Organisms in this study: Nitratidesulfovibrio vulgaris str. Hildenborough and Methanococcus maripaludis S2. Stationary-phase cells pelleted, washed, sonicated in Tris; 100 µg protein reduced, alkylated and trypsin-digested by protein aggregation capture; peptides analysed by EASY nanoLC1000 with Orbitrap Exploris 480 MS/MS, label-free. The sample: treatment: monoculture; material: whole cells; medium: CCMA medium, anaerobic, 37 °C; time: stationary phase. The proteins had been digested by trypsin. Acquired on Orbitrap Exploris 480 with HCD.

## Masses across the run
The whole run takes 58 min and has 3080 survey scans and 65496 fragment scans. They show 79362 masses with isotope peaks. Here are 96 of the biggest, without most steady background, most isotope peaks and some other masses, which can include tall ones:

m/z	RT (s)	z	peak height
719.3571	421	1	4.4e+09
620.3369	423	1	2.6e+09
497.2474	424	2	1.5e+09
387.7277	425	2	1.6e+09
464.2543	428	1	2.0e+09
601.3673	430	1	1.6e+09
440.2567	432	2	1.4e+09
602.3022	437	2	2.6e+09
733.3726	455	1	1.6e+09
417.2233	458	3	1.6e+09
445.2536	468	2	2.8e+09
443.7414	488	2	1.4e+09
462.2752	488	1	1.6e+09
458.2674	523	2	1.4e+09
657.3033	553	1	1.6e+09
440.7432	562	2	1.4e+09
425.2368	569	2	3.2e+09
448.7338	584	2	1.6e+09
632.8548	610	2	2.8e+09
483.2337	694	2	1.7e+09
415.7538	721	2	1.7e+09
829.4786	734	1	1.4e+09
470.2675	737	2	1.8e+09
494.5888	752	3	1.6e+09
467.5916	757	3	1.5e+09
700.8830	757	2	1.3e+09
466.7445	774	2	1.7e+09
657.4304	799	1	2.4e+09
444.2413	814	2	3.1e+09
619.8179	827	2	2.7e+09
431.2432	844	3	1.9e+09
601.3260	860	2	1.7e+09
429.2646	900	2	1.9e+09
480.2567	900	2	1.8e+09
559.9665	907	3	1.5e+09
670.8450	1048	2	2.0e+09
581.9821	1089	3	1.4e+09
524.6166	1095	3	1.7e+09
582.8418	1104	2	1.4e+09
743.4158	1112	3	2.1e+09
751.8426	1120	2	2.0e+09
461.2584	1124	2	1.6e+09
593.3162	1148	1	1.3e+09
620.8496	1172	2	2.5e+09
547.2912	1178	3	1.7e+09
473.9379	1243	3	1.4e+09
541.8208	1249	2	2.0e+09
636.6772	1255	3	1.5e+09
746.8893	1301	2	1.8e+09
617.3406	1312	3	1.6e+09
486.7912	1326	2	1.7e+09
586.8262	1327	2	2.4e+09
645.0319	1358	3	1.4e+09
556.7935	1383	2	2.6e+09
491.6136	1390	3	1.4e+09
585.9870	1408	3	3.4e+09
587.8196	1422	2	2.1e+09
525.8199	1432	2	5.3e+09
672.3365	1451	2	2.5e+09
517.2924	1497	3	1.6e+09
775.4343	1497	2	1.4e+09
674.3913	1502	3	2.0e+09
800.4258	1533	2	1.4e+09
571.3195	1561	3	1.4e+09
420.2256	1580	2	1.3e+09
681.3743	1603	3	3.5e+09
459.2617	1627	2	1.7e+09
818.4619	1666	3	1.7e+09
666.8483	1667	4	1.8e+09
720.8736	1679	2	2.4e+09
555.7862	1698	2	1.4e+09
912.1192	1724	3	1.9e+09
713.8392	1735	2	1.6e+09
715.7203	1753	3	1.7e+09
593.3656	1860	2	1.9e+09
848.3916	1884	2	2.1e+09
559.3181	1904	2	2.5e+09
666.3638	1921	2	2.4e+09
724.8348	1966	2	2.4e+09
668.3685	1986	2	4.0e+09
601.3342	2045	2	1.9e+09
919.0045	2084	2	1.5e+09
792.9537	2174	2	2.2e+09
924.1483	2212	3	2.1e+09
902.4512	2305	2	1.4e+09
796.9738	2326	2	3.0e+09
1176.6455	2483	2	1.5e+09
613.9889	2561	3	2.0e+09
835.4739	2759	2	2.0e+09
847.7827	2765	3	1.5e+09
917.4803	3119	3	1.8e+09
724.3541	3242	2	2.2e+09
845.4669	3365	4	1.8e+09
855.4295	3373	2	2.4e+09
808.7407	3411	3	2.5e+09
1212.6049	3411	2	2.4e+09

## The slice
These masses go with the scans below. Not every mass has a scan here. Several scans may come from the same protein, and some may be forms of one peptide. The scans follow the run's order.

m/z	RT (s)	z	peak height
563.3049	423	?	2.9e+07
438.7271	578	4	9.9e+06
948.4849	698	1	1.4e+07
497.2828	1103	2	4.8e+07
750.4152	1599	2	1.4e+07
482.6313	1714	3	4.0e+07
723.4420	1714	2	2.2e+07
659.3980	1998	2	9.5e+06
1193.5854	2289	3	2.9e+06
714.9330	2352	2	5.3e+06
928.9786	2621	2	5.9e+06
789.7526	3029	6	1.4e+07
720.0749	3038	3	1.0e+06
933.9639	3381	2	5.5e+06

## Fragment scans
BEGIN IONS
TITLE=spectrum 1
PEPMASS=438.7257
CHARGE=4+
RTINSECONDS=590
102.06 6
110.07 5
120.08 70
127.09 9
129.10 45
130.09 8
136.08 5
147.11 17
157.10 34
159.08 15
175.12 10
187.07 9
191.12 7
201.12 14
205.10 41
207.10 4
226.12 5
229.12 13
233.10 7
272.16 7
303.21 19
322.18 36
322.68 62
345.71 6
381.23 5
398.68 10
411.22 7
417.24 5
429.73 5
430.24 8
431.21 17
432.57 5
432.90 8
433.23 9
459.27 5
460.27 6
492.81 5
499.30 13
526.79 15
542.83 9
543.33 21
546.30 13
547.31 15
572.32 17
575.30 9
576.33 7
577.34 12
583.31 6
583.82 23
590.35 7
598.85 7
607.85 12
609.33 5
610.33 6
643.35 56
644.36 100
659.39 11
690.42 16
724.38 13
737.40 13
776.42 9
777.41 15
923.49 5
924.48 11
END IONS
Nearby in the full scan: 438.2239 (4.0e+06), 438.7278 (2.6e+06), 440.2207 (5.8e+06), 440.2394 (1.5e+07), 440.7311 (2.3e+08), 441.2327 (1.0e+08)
Assignment: unassigned

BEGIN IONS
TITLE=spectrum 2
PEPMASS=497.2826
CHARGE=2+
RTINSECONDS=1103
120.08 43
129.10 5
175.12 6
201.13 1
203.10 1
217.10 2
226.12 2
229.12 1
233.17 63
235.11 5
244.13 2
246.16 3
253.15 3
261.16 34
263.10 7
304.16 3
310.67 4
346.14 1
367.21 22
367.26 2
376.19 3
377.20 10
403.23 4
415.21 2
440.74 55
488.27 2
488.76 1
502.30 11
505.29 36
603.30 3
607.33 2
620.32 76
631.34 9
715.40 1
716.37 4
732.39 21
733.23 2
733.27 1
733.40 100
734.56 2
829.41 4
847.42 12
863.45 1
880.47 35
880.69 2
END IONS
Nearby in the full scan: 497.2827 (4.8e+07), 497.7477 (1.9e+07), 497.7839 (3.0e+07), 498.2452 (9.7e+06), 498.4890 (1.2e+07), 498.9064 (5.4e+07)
Assignment: IFIDKMAR (0.99)
Assignments: 733.40 [y6] | 620.32 [y5] | 233.17 [a2] | 440.74 [y7²⁺] | 120.08 [Imm-F] | 505.29 [y4] | 880.47 [y7] | 261.16 [b2] | 367.21 [y6²⁺] | 377.20 [y3] | 175.12 [y1] | 716.37 [y6-NH3] | 310.67 [y5²⁺] | 376.19 [int. FID] | 246.16 [y2] | 253.15 [y4²⁺] | 244.13 [int. DK] | 229.12 [int. ID] | 201.13 [int. ID-CO] | 715.40 [y6-H2O] | 863.45 [y7-NH3]
Apparently also in the isolation window: FDTEVVRE, 2+, precursor 497.75. Ions: 263.10 [b2] | 304.16 [y2] | 403.23 [y3] | 502.30 [y4] | 631.34 [y5] | 732.39 [y6] | 847.42 [y7]

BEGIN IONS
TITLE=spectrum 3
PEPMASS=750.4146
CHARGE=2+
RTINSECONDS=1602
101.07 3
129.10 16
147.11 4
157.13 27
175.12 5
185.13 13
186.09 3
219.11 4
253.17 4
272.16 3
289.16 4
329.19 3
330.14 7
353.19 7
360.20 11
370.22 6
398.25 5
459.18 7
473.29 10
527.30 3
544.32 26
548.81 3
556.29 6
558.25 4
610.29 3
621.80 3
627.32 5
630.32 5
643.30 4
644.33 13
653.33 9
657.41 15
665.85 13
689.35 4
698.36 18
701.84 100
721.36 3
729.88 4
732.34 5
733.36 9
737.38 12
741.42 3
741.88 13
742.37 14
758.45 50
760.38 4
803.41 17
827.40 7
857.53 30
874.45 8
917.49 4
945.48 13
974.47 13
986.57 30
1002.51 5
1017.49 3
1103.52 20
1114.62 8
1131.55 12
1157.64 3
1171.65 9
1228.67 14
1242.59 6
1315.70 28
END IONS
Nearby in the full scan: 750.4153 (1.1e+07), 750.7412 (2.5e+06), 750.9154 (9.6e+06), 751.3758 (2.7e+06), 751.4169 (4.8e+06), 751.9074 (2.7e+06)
Assignment: AISGGQEVTIALANR (0.99)
Assignments: 758.45 [y7] | 986.57 [y9] | 857.53 [y8] | 1315.70 [y13] | 157.13 [a2] | 544.32 [y5] | 657.41 [y6] | 742.37 [b8] | 1228.67 [y12] | 185.13 [b2] | 360.20 [y3] | 473.29 [y4] | 1171.65 [y11] | 1114.62 [y10] | 330.14 [int. SGGQ] | 175.12 [y1] | 643.30 [b7] | 289.16 [y2] | 548.81 [y10-H2O²⁺] | 186.09 [int. GQ] | 272.16 [b3] | 101.07 [Imm-Q]

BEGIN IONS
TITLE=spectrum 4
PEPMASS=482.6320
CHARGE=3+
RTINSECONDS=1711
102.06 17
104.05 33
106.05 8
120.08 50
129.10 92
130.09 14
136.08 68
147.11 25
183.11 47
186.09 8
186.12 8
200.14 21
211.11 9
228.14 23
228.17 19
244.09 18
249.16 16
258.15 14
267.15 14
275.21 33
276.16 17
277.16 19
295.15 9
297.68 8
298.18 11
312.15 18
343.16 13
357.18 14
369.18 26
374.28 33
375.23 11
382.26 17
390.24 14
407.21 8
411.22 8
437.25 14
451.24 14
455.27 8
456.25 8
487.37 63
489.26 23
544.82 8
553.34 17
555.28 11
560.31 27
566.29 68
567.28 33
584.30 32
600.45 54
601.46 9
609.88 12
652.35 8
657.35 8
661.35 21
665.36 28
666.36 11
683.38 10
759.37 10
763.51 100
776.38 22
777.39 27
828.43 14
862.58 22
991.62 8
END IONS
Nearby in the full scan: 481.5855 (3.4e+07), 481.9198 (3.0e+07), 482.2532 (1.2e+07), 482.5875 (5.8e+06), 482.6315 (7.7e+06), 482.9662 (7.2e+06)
Assignment: QVLNEVYIIVKK (0.99)
Assignments: 763.51 [y6] | 129.10 [y1-H2O] | 566.29 [b5-H2O] | 136.08 [Imm-Y] | 487.37 [y4] | 600.45 [y5] | 275.21 [y2] | 567.28 [b5-NH3] | 374.28 [y3] | 584.30 [b5] | 665.36 [b6-H2O] | 147.11 [y1] | 228.14 [b2] | 862.58 [y7] | 200.14 [a2] | 277.16 [int. YI] | 228.17 [int. VK] | 244.09 [int. NE] | 102.06 [Imm-E] | 553.34 [y9²⁺] | 382.26 [y6²⁺] | 249.16 [int. YI-CO] | 357.18 [int. LNE] | 437.25 [b4-H2O] | 130.09 [y1-NH3] | 828.43 [b7-H2O] | 343.16 [int. NEV] | 609.88 [y10²⁺] | 683.38 [b6] | 211.11 [b2-NH3] | 455.27 [b4] | 991.62 [y8] | 456.25 [int. VLNE] | 544.82 [y9-NH3²⁺]
Apparently also in the isolation window: MKFFLDTANVEK, 3+, precursor 481.59. Ions: 276.16 [y2] | 375.23 [y3] | 407.21 [b3] | 489.26 [y4] | 560.31 [y5] | 661.35 [y6] | 776.38 [y7]

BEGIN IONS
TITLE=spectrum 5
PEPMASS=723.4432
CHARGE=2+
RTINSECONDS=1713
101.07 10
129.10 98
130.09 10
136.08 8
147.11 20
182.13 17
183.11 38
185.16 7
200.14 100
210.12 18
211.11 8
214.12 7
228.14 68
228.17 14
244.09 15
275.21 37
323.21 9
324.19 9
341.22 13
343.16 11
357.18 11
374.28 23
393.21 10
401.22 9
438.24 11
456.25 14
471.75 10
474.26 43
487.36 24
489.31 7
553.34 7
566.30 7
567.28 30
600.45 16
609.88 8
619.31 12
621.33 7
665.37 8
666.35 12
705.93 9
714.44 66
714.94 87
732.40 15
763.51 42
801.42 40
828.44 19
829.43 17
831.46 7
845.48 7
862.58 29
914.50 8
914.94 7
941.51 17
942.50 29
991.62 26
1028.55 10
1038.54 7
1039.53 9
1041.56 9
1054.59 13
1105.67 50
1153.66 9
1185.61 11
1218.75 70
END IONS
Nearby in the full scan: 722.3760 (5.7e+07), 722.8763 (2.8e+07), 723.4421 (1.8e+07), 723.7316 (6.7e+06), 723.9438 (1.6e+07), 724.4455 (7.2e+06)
The same neutral mass as scan 4, in a different charge state and at about the same time. Shared peaks include scan 4's y2, y3, y4, y5, y6, y7, y8 and y10²⁺.
Assignment: QVLNEVYIIVKK (0.99)
Assignments: 200.14 [a2] | 129.10 [y1-H2O] | 714.94 [parent-NH3²⁺] | 1218.75 [y10] | 228.14 [b2] | 714.44 [parent-H2O²⁺] | 1105.67 [y9] | 763.51 [y6] | 275.21 [y2] | 567.28 [b5-NH3] | 942.50 [b8-NH3] | 862.58 [y7] | 991.62 [y8] | 487.36 [y4] | 374.28 [y3] | 147.11 [y1] | 828.44 [b7-H2O] | 210.12 [b2-H2O] | 941.51 [b8-H2O] | 600.45 [y5] | 244.09 [int. NE] | 456.25 [int. VLNE] | 228.17 [int. VK] | 1054.59 [b9-H2O] | 341.22 [b3] | 666.35 [b6-NH3] | 357.18 [int. LNE] | 438.24 [b4-NH3] | 343.16 [int. NEV] | 130.09 [y1-NH3] | 101.07 [a1] | 1153.66 [b10-H2O] | 323.21 [b3-H2O] | 324.19 [b3-NH3] | 136.08 [Imm-Y] | 609.88 [y10²⁺] | 211.11 [b2-NH3] | 665.37 [b6-H2O] | 566.30 [b5-H2O] | 489.31 [int. VYII]
Apparently also in the isolation window: ILKGESAENVVNLPMVPTEK, 3+, precursor 723.39. Ions: 474.26 [y4] | 801.42 [y7] | 914.50 [y8] | 1028.55 [y9] | 1041.56 [b10]

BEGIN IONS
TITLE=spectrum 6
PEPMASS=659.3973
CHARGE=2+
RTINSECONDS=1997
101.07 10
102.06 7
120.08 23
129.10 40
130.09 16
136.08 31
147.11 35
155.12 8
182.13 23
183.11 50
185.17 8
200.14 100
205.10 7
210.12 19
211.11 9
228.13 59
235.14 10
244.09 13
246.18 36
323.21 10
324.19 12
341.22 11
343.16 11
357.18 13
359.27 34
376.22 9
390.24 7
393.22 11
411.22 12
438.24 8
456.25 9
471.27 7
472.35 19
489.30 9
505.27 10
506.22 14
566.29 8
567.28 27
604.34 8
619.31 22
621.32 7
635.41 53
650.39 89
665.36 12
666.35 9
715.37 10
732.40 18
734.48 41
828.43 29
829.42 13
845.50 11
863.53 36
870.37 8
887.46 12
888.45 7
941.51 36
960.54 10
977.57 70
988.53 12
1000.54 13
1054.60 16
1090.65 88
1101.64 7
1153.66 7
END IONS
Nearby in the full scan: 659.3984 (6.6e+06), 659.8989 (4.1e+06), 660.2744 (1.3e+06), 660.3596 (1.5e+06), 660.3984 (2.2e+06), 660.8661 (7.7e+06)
Relative to scan 5, the neutral mass is about 128.09 Da lighter. The peaks in common include scan 5's b2, b3 and y1. Moved by the same mass: that scan's y3 to 246.18 (y2 here), y4 to 359.27 (y3 here), y5 to 472.35 (y4 here), y6 to 635.41 (y5 here), y7 to 734.48 (y6 here).
Assignment: QVLNEVYIIVK (0.99)
Assignments: 200.14 [a2] | 650.39 [parent-H2O²⁺] | 1090.65 [y9] | 977.57 [y8] | 228.13 [b2] | 635.41 [y5] | 734.48 [y6] | 129.10 [y1-H2O] | 246.18 [y2] | 863.53 [y7] | 941.51 [b8-H2O] | 147.11 [y1] | 359.27 [y3] | 136.08 [Imm-Y] | 828.43 [b7-H2O] | 567.28 [b5-NH3] | 210.12 [b2-H2O] | 472.35 [y4] | 130.09 [y1-NH3] | 1054.60 [b9-H2O] | 506.22 [int. NEVY] | 829.42 [b7-NH3] | 244.09 [int. NE] | 357.18 [int. LNE] | 665.36 [b6-H2O] | 324.19 [b3-NH3] | 341.22 [b3] | 343.16 [int. NEV] | 101.07 [a1] | 505.27 [int. EVYI] | 323.21 [b3-H2O] | 960.54 [y8-NH3] | 666.35 [b6-NH3] | 211.11 [b2-NH3] | 376.22 [int. VYI] | 489.30 [int. VYII] | 456.25 [int. VLNE] | 566.29 [b5-H2O] | 438.24 [b4-NH3] | 390.24 [int. YII] | 1153.66 [b10-H2O] | 102.06 [Imm-E]

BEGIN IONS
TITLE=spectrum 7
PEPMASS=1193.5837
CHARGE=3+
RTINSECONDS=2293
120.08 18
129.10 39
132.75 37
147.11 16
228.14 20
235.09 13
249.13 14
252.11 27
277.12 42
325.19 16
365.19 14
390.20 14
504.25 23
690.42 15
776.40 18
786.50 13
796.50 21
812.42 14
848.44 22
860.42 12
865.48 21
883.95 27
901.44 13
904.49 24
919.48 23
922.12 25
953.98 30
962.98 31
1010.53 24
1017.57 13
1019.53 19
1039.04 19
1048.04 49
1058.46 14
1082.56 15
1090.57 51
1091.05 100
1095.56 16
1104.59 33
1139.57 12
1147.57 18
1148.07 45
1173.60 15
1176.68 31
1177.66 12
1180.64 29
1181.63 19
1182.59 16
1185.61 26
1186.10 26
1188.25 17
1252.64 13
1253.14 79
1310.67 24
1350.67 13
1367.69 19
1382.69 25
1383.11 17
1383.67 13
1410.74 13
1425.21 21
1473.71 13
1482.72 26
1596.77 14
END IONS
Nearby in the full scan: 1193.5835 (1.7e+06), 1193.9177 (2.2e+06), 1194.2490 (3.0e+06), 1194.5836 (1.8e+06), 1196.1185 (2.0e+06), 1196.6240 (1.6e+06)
Assignment: FEINLDDNNPINPSESEELEVYIKNQGTGTAK (0.90)
Assignments: 1148.07 [y21²⁺ M+1] | 277.12 [b2] | 129.10 [y1-H2O] | 1180.64 [y11] | 904.49 [y9] | 504.25 [b4] | 776.40 [y8] | 1147.57 [y21²⁺] | 120.08 [Imm-F] | 147.11 [y1] | 390.20 [b3] | 249.13 [a2] | 1058.46 [b9-NH3] | 1252.64 [y23²⁺] | 1017.57 [y10]

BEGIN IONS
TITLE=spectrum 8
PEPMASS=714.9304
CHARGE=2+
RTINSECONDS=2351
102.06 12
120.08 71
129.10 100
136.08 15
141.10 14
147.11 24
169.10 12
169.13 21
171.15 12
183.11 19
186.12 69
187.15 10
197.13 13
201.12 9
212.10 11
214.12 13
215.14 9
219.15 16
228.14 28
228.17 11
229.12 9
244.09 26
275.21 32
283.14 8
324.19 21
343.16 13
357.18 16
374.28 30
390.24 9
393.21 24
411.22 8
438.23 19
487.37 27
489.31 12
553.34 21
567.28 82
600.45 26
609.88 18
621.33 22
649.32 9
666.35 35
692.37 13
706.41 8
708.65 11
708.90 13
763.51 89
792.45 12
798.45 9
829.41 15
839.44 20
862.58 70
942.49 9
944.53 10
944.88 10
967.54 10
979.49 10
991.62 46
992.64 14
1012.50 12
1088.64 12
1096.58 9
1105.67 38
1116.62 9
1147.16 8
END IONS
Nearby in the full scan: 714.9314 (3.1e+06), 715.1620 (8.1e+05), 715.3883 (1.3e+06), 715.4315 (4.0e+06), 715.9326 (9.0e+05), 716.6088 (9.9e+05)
Relative to scan 5, this peptide measures about 17.03 Da lighter. Shared peaks include scan 5's y3, y4, y5, y6, y7, y8, y9 and y10²⁺. Moved by the same mass: scan 5's b3 to 324.19.
Assignment: [-17.0265]-QVLNEVYIIVKK (0.99)
Assignments: 129.10 [y1-H2O] | 763.51 [y6] | 567.28 [b5] | 862.58 [y7] | 991.62 [y8] | 1105.67 [y9] | 666.35 [b6] | 275.21 [y2] | 374.28 [y3] | 228.14 [int. LN] | 487.37 [y4] | 600.45 [y5] | 244.09 [int. NE] | 147.11 [y1] | 324.19 [b3] | 553.34 [y9²⁺] | 438.23 [b4] | 183.11 [a2] | 609.88 [y10²⁺] | 357.18 [int. LNE] | 829.41 [b7] | 136.08 [Imm-Y] | 343.16 [int. NEV] | 489.31 [int. VYII] | 1088.64 [y9-NH3] | 102.06 [Imm-E] | 228.17 [int. VK] | 390.24 [int. YII] | 201.12 [int. EV-CO] | 229.12 [int. EV] | 942.49 [b8] | 649.32 [b6-NH3] | 706.41 [parent-NH3²⁺]

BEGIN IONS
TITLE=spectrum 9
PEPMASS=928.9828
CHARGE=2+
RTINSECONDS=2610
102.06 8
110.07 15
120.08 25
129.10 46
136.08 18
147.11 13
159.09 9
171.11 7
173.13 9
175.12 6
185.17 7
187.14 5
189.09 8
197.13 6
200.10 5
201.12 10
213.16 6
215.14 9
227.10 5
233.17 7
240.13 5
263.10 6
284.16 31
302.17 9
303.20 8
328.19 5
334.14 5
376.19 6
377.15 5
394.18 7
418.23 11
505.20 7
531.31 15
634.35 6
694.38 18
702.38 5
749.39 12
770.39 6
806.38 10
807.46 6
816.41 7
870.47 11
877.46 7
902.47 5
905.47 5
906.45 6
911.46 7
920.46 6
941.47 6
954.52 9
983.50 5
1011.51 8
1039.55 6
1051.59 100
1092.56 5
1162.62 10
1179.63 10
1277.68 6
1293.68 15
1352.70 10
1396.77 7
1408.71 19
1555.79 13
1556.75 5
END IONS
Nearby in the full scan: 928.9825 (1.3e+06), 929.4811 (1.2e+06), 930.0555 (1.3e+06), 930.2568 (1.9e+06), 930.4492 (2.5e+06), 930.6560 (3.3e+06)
Assignment: STIFDNQPFLYLDGVK (0.99)
Assignments: 1051.59 [y9] | 129.10 [y1-H2O] | 284.16 [b3-H2O] | 120.08 [Imm-F] | 1408.71 [y12] | 136.08 [Imm-Y] | 694.38 [y6] | 1293.68 [y11] | 531.31 [y5] | 147.11 [y1] | 1555.79 [y13] | 749.39 [int. PFLYLD] | 418.23 [y4] | 806.38 [b7] | 1179.63 [y10] | 1162.62 [y10-NH3] | 954.52 [y8] | 215.14 [int. TI] | 302.17 [b3] | 189.09 [b2] | 303.20 [y3] | 505.20 [int. FDNQ] | 197.13 [int. TI-H2O] | 807.46 [y7] | 376.19 [int. IFD] | 263.10 [int. FD] | 920.46 [parent-NH3²⁺] | 187.14 [int. TI-CO] | 377.15 [int. FDN]

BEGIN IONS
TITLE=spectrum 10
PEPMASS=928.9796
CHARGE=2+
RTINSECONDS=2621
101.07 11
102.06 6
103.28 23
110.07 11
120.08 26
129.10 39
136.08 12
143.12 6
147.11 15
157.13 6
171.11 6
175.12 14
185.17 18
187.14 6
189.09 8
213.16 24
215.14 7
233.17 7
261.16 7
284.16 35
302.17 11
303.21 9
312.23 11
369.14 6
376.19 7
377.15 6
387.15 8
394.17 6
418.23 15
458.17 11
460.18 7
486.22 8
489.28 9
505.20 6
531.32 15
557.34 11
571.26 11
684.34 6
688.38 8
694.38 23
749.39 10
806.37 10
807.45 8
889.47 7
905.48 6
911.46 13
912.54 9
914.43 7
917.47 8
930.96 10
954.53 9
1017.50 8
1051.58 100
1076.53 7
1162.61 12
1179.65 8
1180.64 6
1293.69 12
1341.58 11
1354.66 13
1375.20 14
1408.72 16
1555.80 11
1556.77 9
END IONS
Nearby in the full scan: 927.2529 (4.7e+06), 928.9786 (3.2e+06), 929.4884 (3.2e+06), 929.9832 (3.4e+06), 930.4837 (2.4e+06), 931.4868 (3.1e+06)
The same precursor as scan 9 and at about the same time. Recurring here: scan 9's y5, y6, y8, y9, y10, y11, y12 and y13.
Assignment: STIFDNQPFLYLDGVK (0.99)
Assignments: 1051.58 [y9] | 129.10 [y1-H2O] | 284.16 [b3-H2O] | 120.08 [Imm-F] | 694.38 [y6] | 1408.72 [y12] | 531.32 [y5] | 147.11 [y1] | 418.23 [y4] | 136.08 [Imm-Y] | 1293.69 [y11] | 1162.61 [y10-NH3] | 1555.80 [y13] | 302.17 [b3] | 101.07 [Imm-Q] | 749.39 [int. PFLYLD] | 806.37 [b7] | 303.21 [y3] | 954.53 [y8] | 189.09 [b2] | 1179.65 [y10] | 376.19 [int. IFD] | 233.17 [int. IF-CO] | 215.14 [int. TI] | 261.16 [int. IF] | 505.20 [int. FDNQ] | 377.15 [int. FDN] | 187.14 [int. TI-CO]

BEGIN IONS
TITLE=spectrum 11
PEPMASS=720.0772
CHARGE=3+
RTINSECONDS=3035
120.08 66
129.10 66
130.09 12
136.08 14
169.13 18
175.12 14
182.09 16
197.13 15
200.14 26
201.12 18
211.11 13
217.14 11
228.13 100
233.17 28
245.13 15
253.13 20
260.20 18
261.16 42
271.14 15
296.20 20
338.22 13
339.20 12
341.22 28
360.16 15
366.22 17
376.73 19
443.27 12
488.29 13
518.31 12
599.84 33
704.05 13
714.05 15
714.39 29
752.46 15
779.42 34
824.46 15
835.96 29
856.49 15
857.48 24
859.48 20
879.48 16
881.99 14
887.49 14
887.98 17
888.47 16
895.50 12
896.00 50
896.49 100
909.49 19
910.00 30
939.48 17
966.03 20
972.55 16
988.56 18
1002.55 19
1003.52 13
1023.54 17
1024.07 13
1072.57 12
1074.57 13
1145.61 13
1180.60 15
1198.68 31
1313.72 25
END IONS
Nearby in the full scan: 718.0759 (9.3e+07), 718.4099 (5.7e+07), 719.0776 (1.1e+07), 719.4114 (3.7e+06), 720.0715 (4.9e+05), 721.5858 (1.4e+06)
Assignment: INIFIMIDPEKLENLDKL (0.90)
Assignments: 228.13 [b2] | 120.08 [Imm-F] | 779.42 [y13²⁺] | 599.84 [y10²⁺] | 1198.68 [y10] | 910.00 [y15²⁺ M+1] | 835.96 [b14²⁺] | 714.39 [b12²⁺] | 341.22 [b3] | 200.14 [a2] | 1313.72 [y11] | 966.03 [y16²⁺] | 909.49 [y15²⁺] | 260.20 [y2] | 360.16 [int. MID] | 714.05 [parent-H2O³⁺] | 211.11 [b2-NH3] | 488.29 [b4]

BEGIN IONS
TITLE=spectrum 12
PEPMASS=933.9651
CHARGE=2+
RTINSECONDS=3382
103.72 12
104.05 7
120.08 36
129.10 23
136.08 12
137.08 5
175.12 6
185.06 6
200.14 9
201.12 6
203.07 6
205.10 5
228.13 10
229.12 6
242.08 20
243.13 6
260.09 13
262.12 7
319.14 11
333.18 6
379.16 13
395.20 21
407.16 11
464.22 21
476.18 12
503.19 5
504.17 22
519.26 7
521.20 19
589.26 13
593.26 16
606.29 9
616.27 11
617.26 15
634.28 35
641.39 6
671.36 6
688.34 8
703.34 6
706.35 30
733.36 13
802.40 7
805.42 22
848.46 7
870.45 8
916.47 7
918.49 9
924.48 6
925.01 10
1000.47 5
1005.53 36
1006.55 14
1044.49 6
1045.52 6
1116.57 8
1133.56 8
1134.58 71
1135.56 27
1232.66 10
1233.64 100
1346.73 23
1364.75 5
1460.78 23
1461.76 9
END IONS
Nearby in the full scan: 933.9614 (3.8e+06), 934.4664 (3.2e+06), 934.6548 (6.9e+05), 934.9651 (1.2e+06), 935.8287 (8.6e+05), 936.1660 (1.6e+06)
Assignment: DSGFNIVESLVLEMADK (0.99)
Assignments: 1233.64 [y11] | 1134.58 [y10] | 120.08 [Imm-F] | 1005.53 [y9] | 634.28 [b6] | 706.35 [y6] | 1346.73 [y12] | 129.10 [y1-H2O] | 1460.78 [y13] | 504.17 [b5-NH3] | 805.42 [y7] | 464.22 [y4] | 242.08 [b3-H2O] | 521.20 [b5] | 593.26 [y5] | 617.26 [b6-NH3] | 379.16 [a4] | 260.09 [b3] | 733.36 [b7] | 319.14 [int. GFN] | 407.16 [b4] | 616.27 [b6-H2O] | 228.13 [int. NI] | 918.49 [y8] | 606.29 [a6] | 200.14 [int. NI-CO] | 688.34 [y6-H2O] | 1116.57 [y10-H2O] | 104.05 [Imm-M] | 201.12 [int. SL] | 333.18 [y3] | 229.12 [int. VE] | 1044.49 [b10-H2O] | 203.07 [b2] | 185.06 [b2-H2O] | 243.13 [int. LE] | 503.19 [b5-H2O] | 205.10 [int. GF]

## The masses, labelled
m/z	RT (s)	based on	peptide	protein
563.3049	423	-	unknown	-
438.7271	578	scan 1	unknown	-
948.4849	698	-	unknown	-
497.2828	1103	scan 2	IFIDKMAR	HesB-like protein (A0A2L1CA17)
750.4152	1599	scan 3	AISGGQEVTIALANR	Uncharacterized protein (Q6LZJ1)
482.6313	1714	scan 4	QVLNEVYIIVKK	HesB-like protein (A0A2L1CA17)
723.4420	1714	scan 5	QVLNEVYIIVKK	HesB-like protein (A0A2L1CA17)
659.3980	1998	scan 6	QVLNEVYIIVK	HesB-like protein (A0A2L1CA17)
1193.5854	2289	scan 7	FEINLDDNNPINPSESEELEVYIKNQGTGTAK	Uncharacterized protein (Q6LZJ1)
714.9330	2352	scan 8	[-17.0265]-QVLNEVYIIVKK	HesB-like protein (A0A2L1CA17)
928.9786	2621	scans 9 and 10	STIFDNQPFLYLDGVK	Uncharacterized protein (Q6LZJ1)
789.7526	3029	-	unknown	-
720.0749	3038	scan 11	INIFIMIDPEKLENLDKL	Probable chemotaxis-related protein (Q6LYQ7)
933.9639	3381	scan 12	DSGFNIVESLVLEMADK	Probable chemotaxis-related protein (Q6LYQ7)

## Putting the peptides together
- Scans 2, 4, 5, 6 and 8: 3 peptides of HesB-like protein (MMJJ_08070, A0A2L1CA17). These scans cover residues 62-81 of its 98 residues.
- Scans 3, 7, 9 and 10: 3 peptides of Uncharacterized protein (MMP0636, Q6LZJ1). These scans cover residues 157-188 and 264-294 of its 410 residues.
- Scans 11 and 12: 2 peptides of Probable chemotaxis-related protein (MMP0931, Q6LYQ7). These scans cover residues 147-163 and 185-202 of its 202 residues.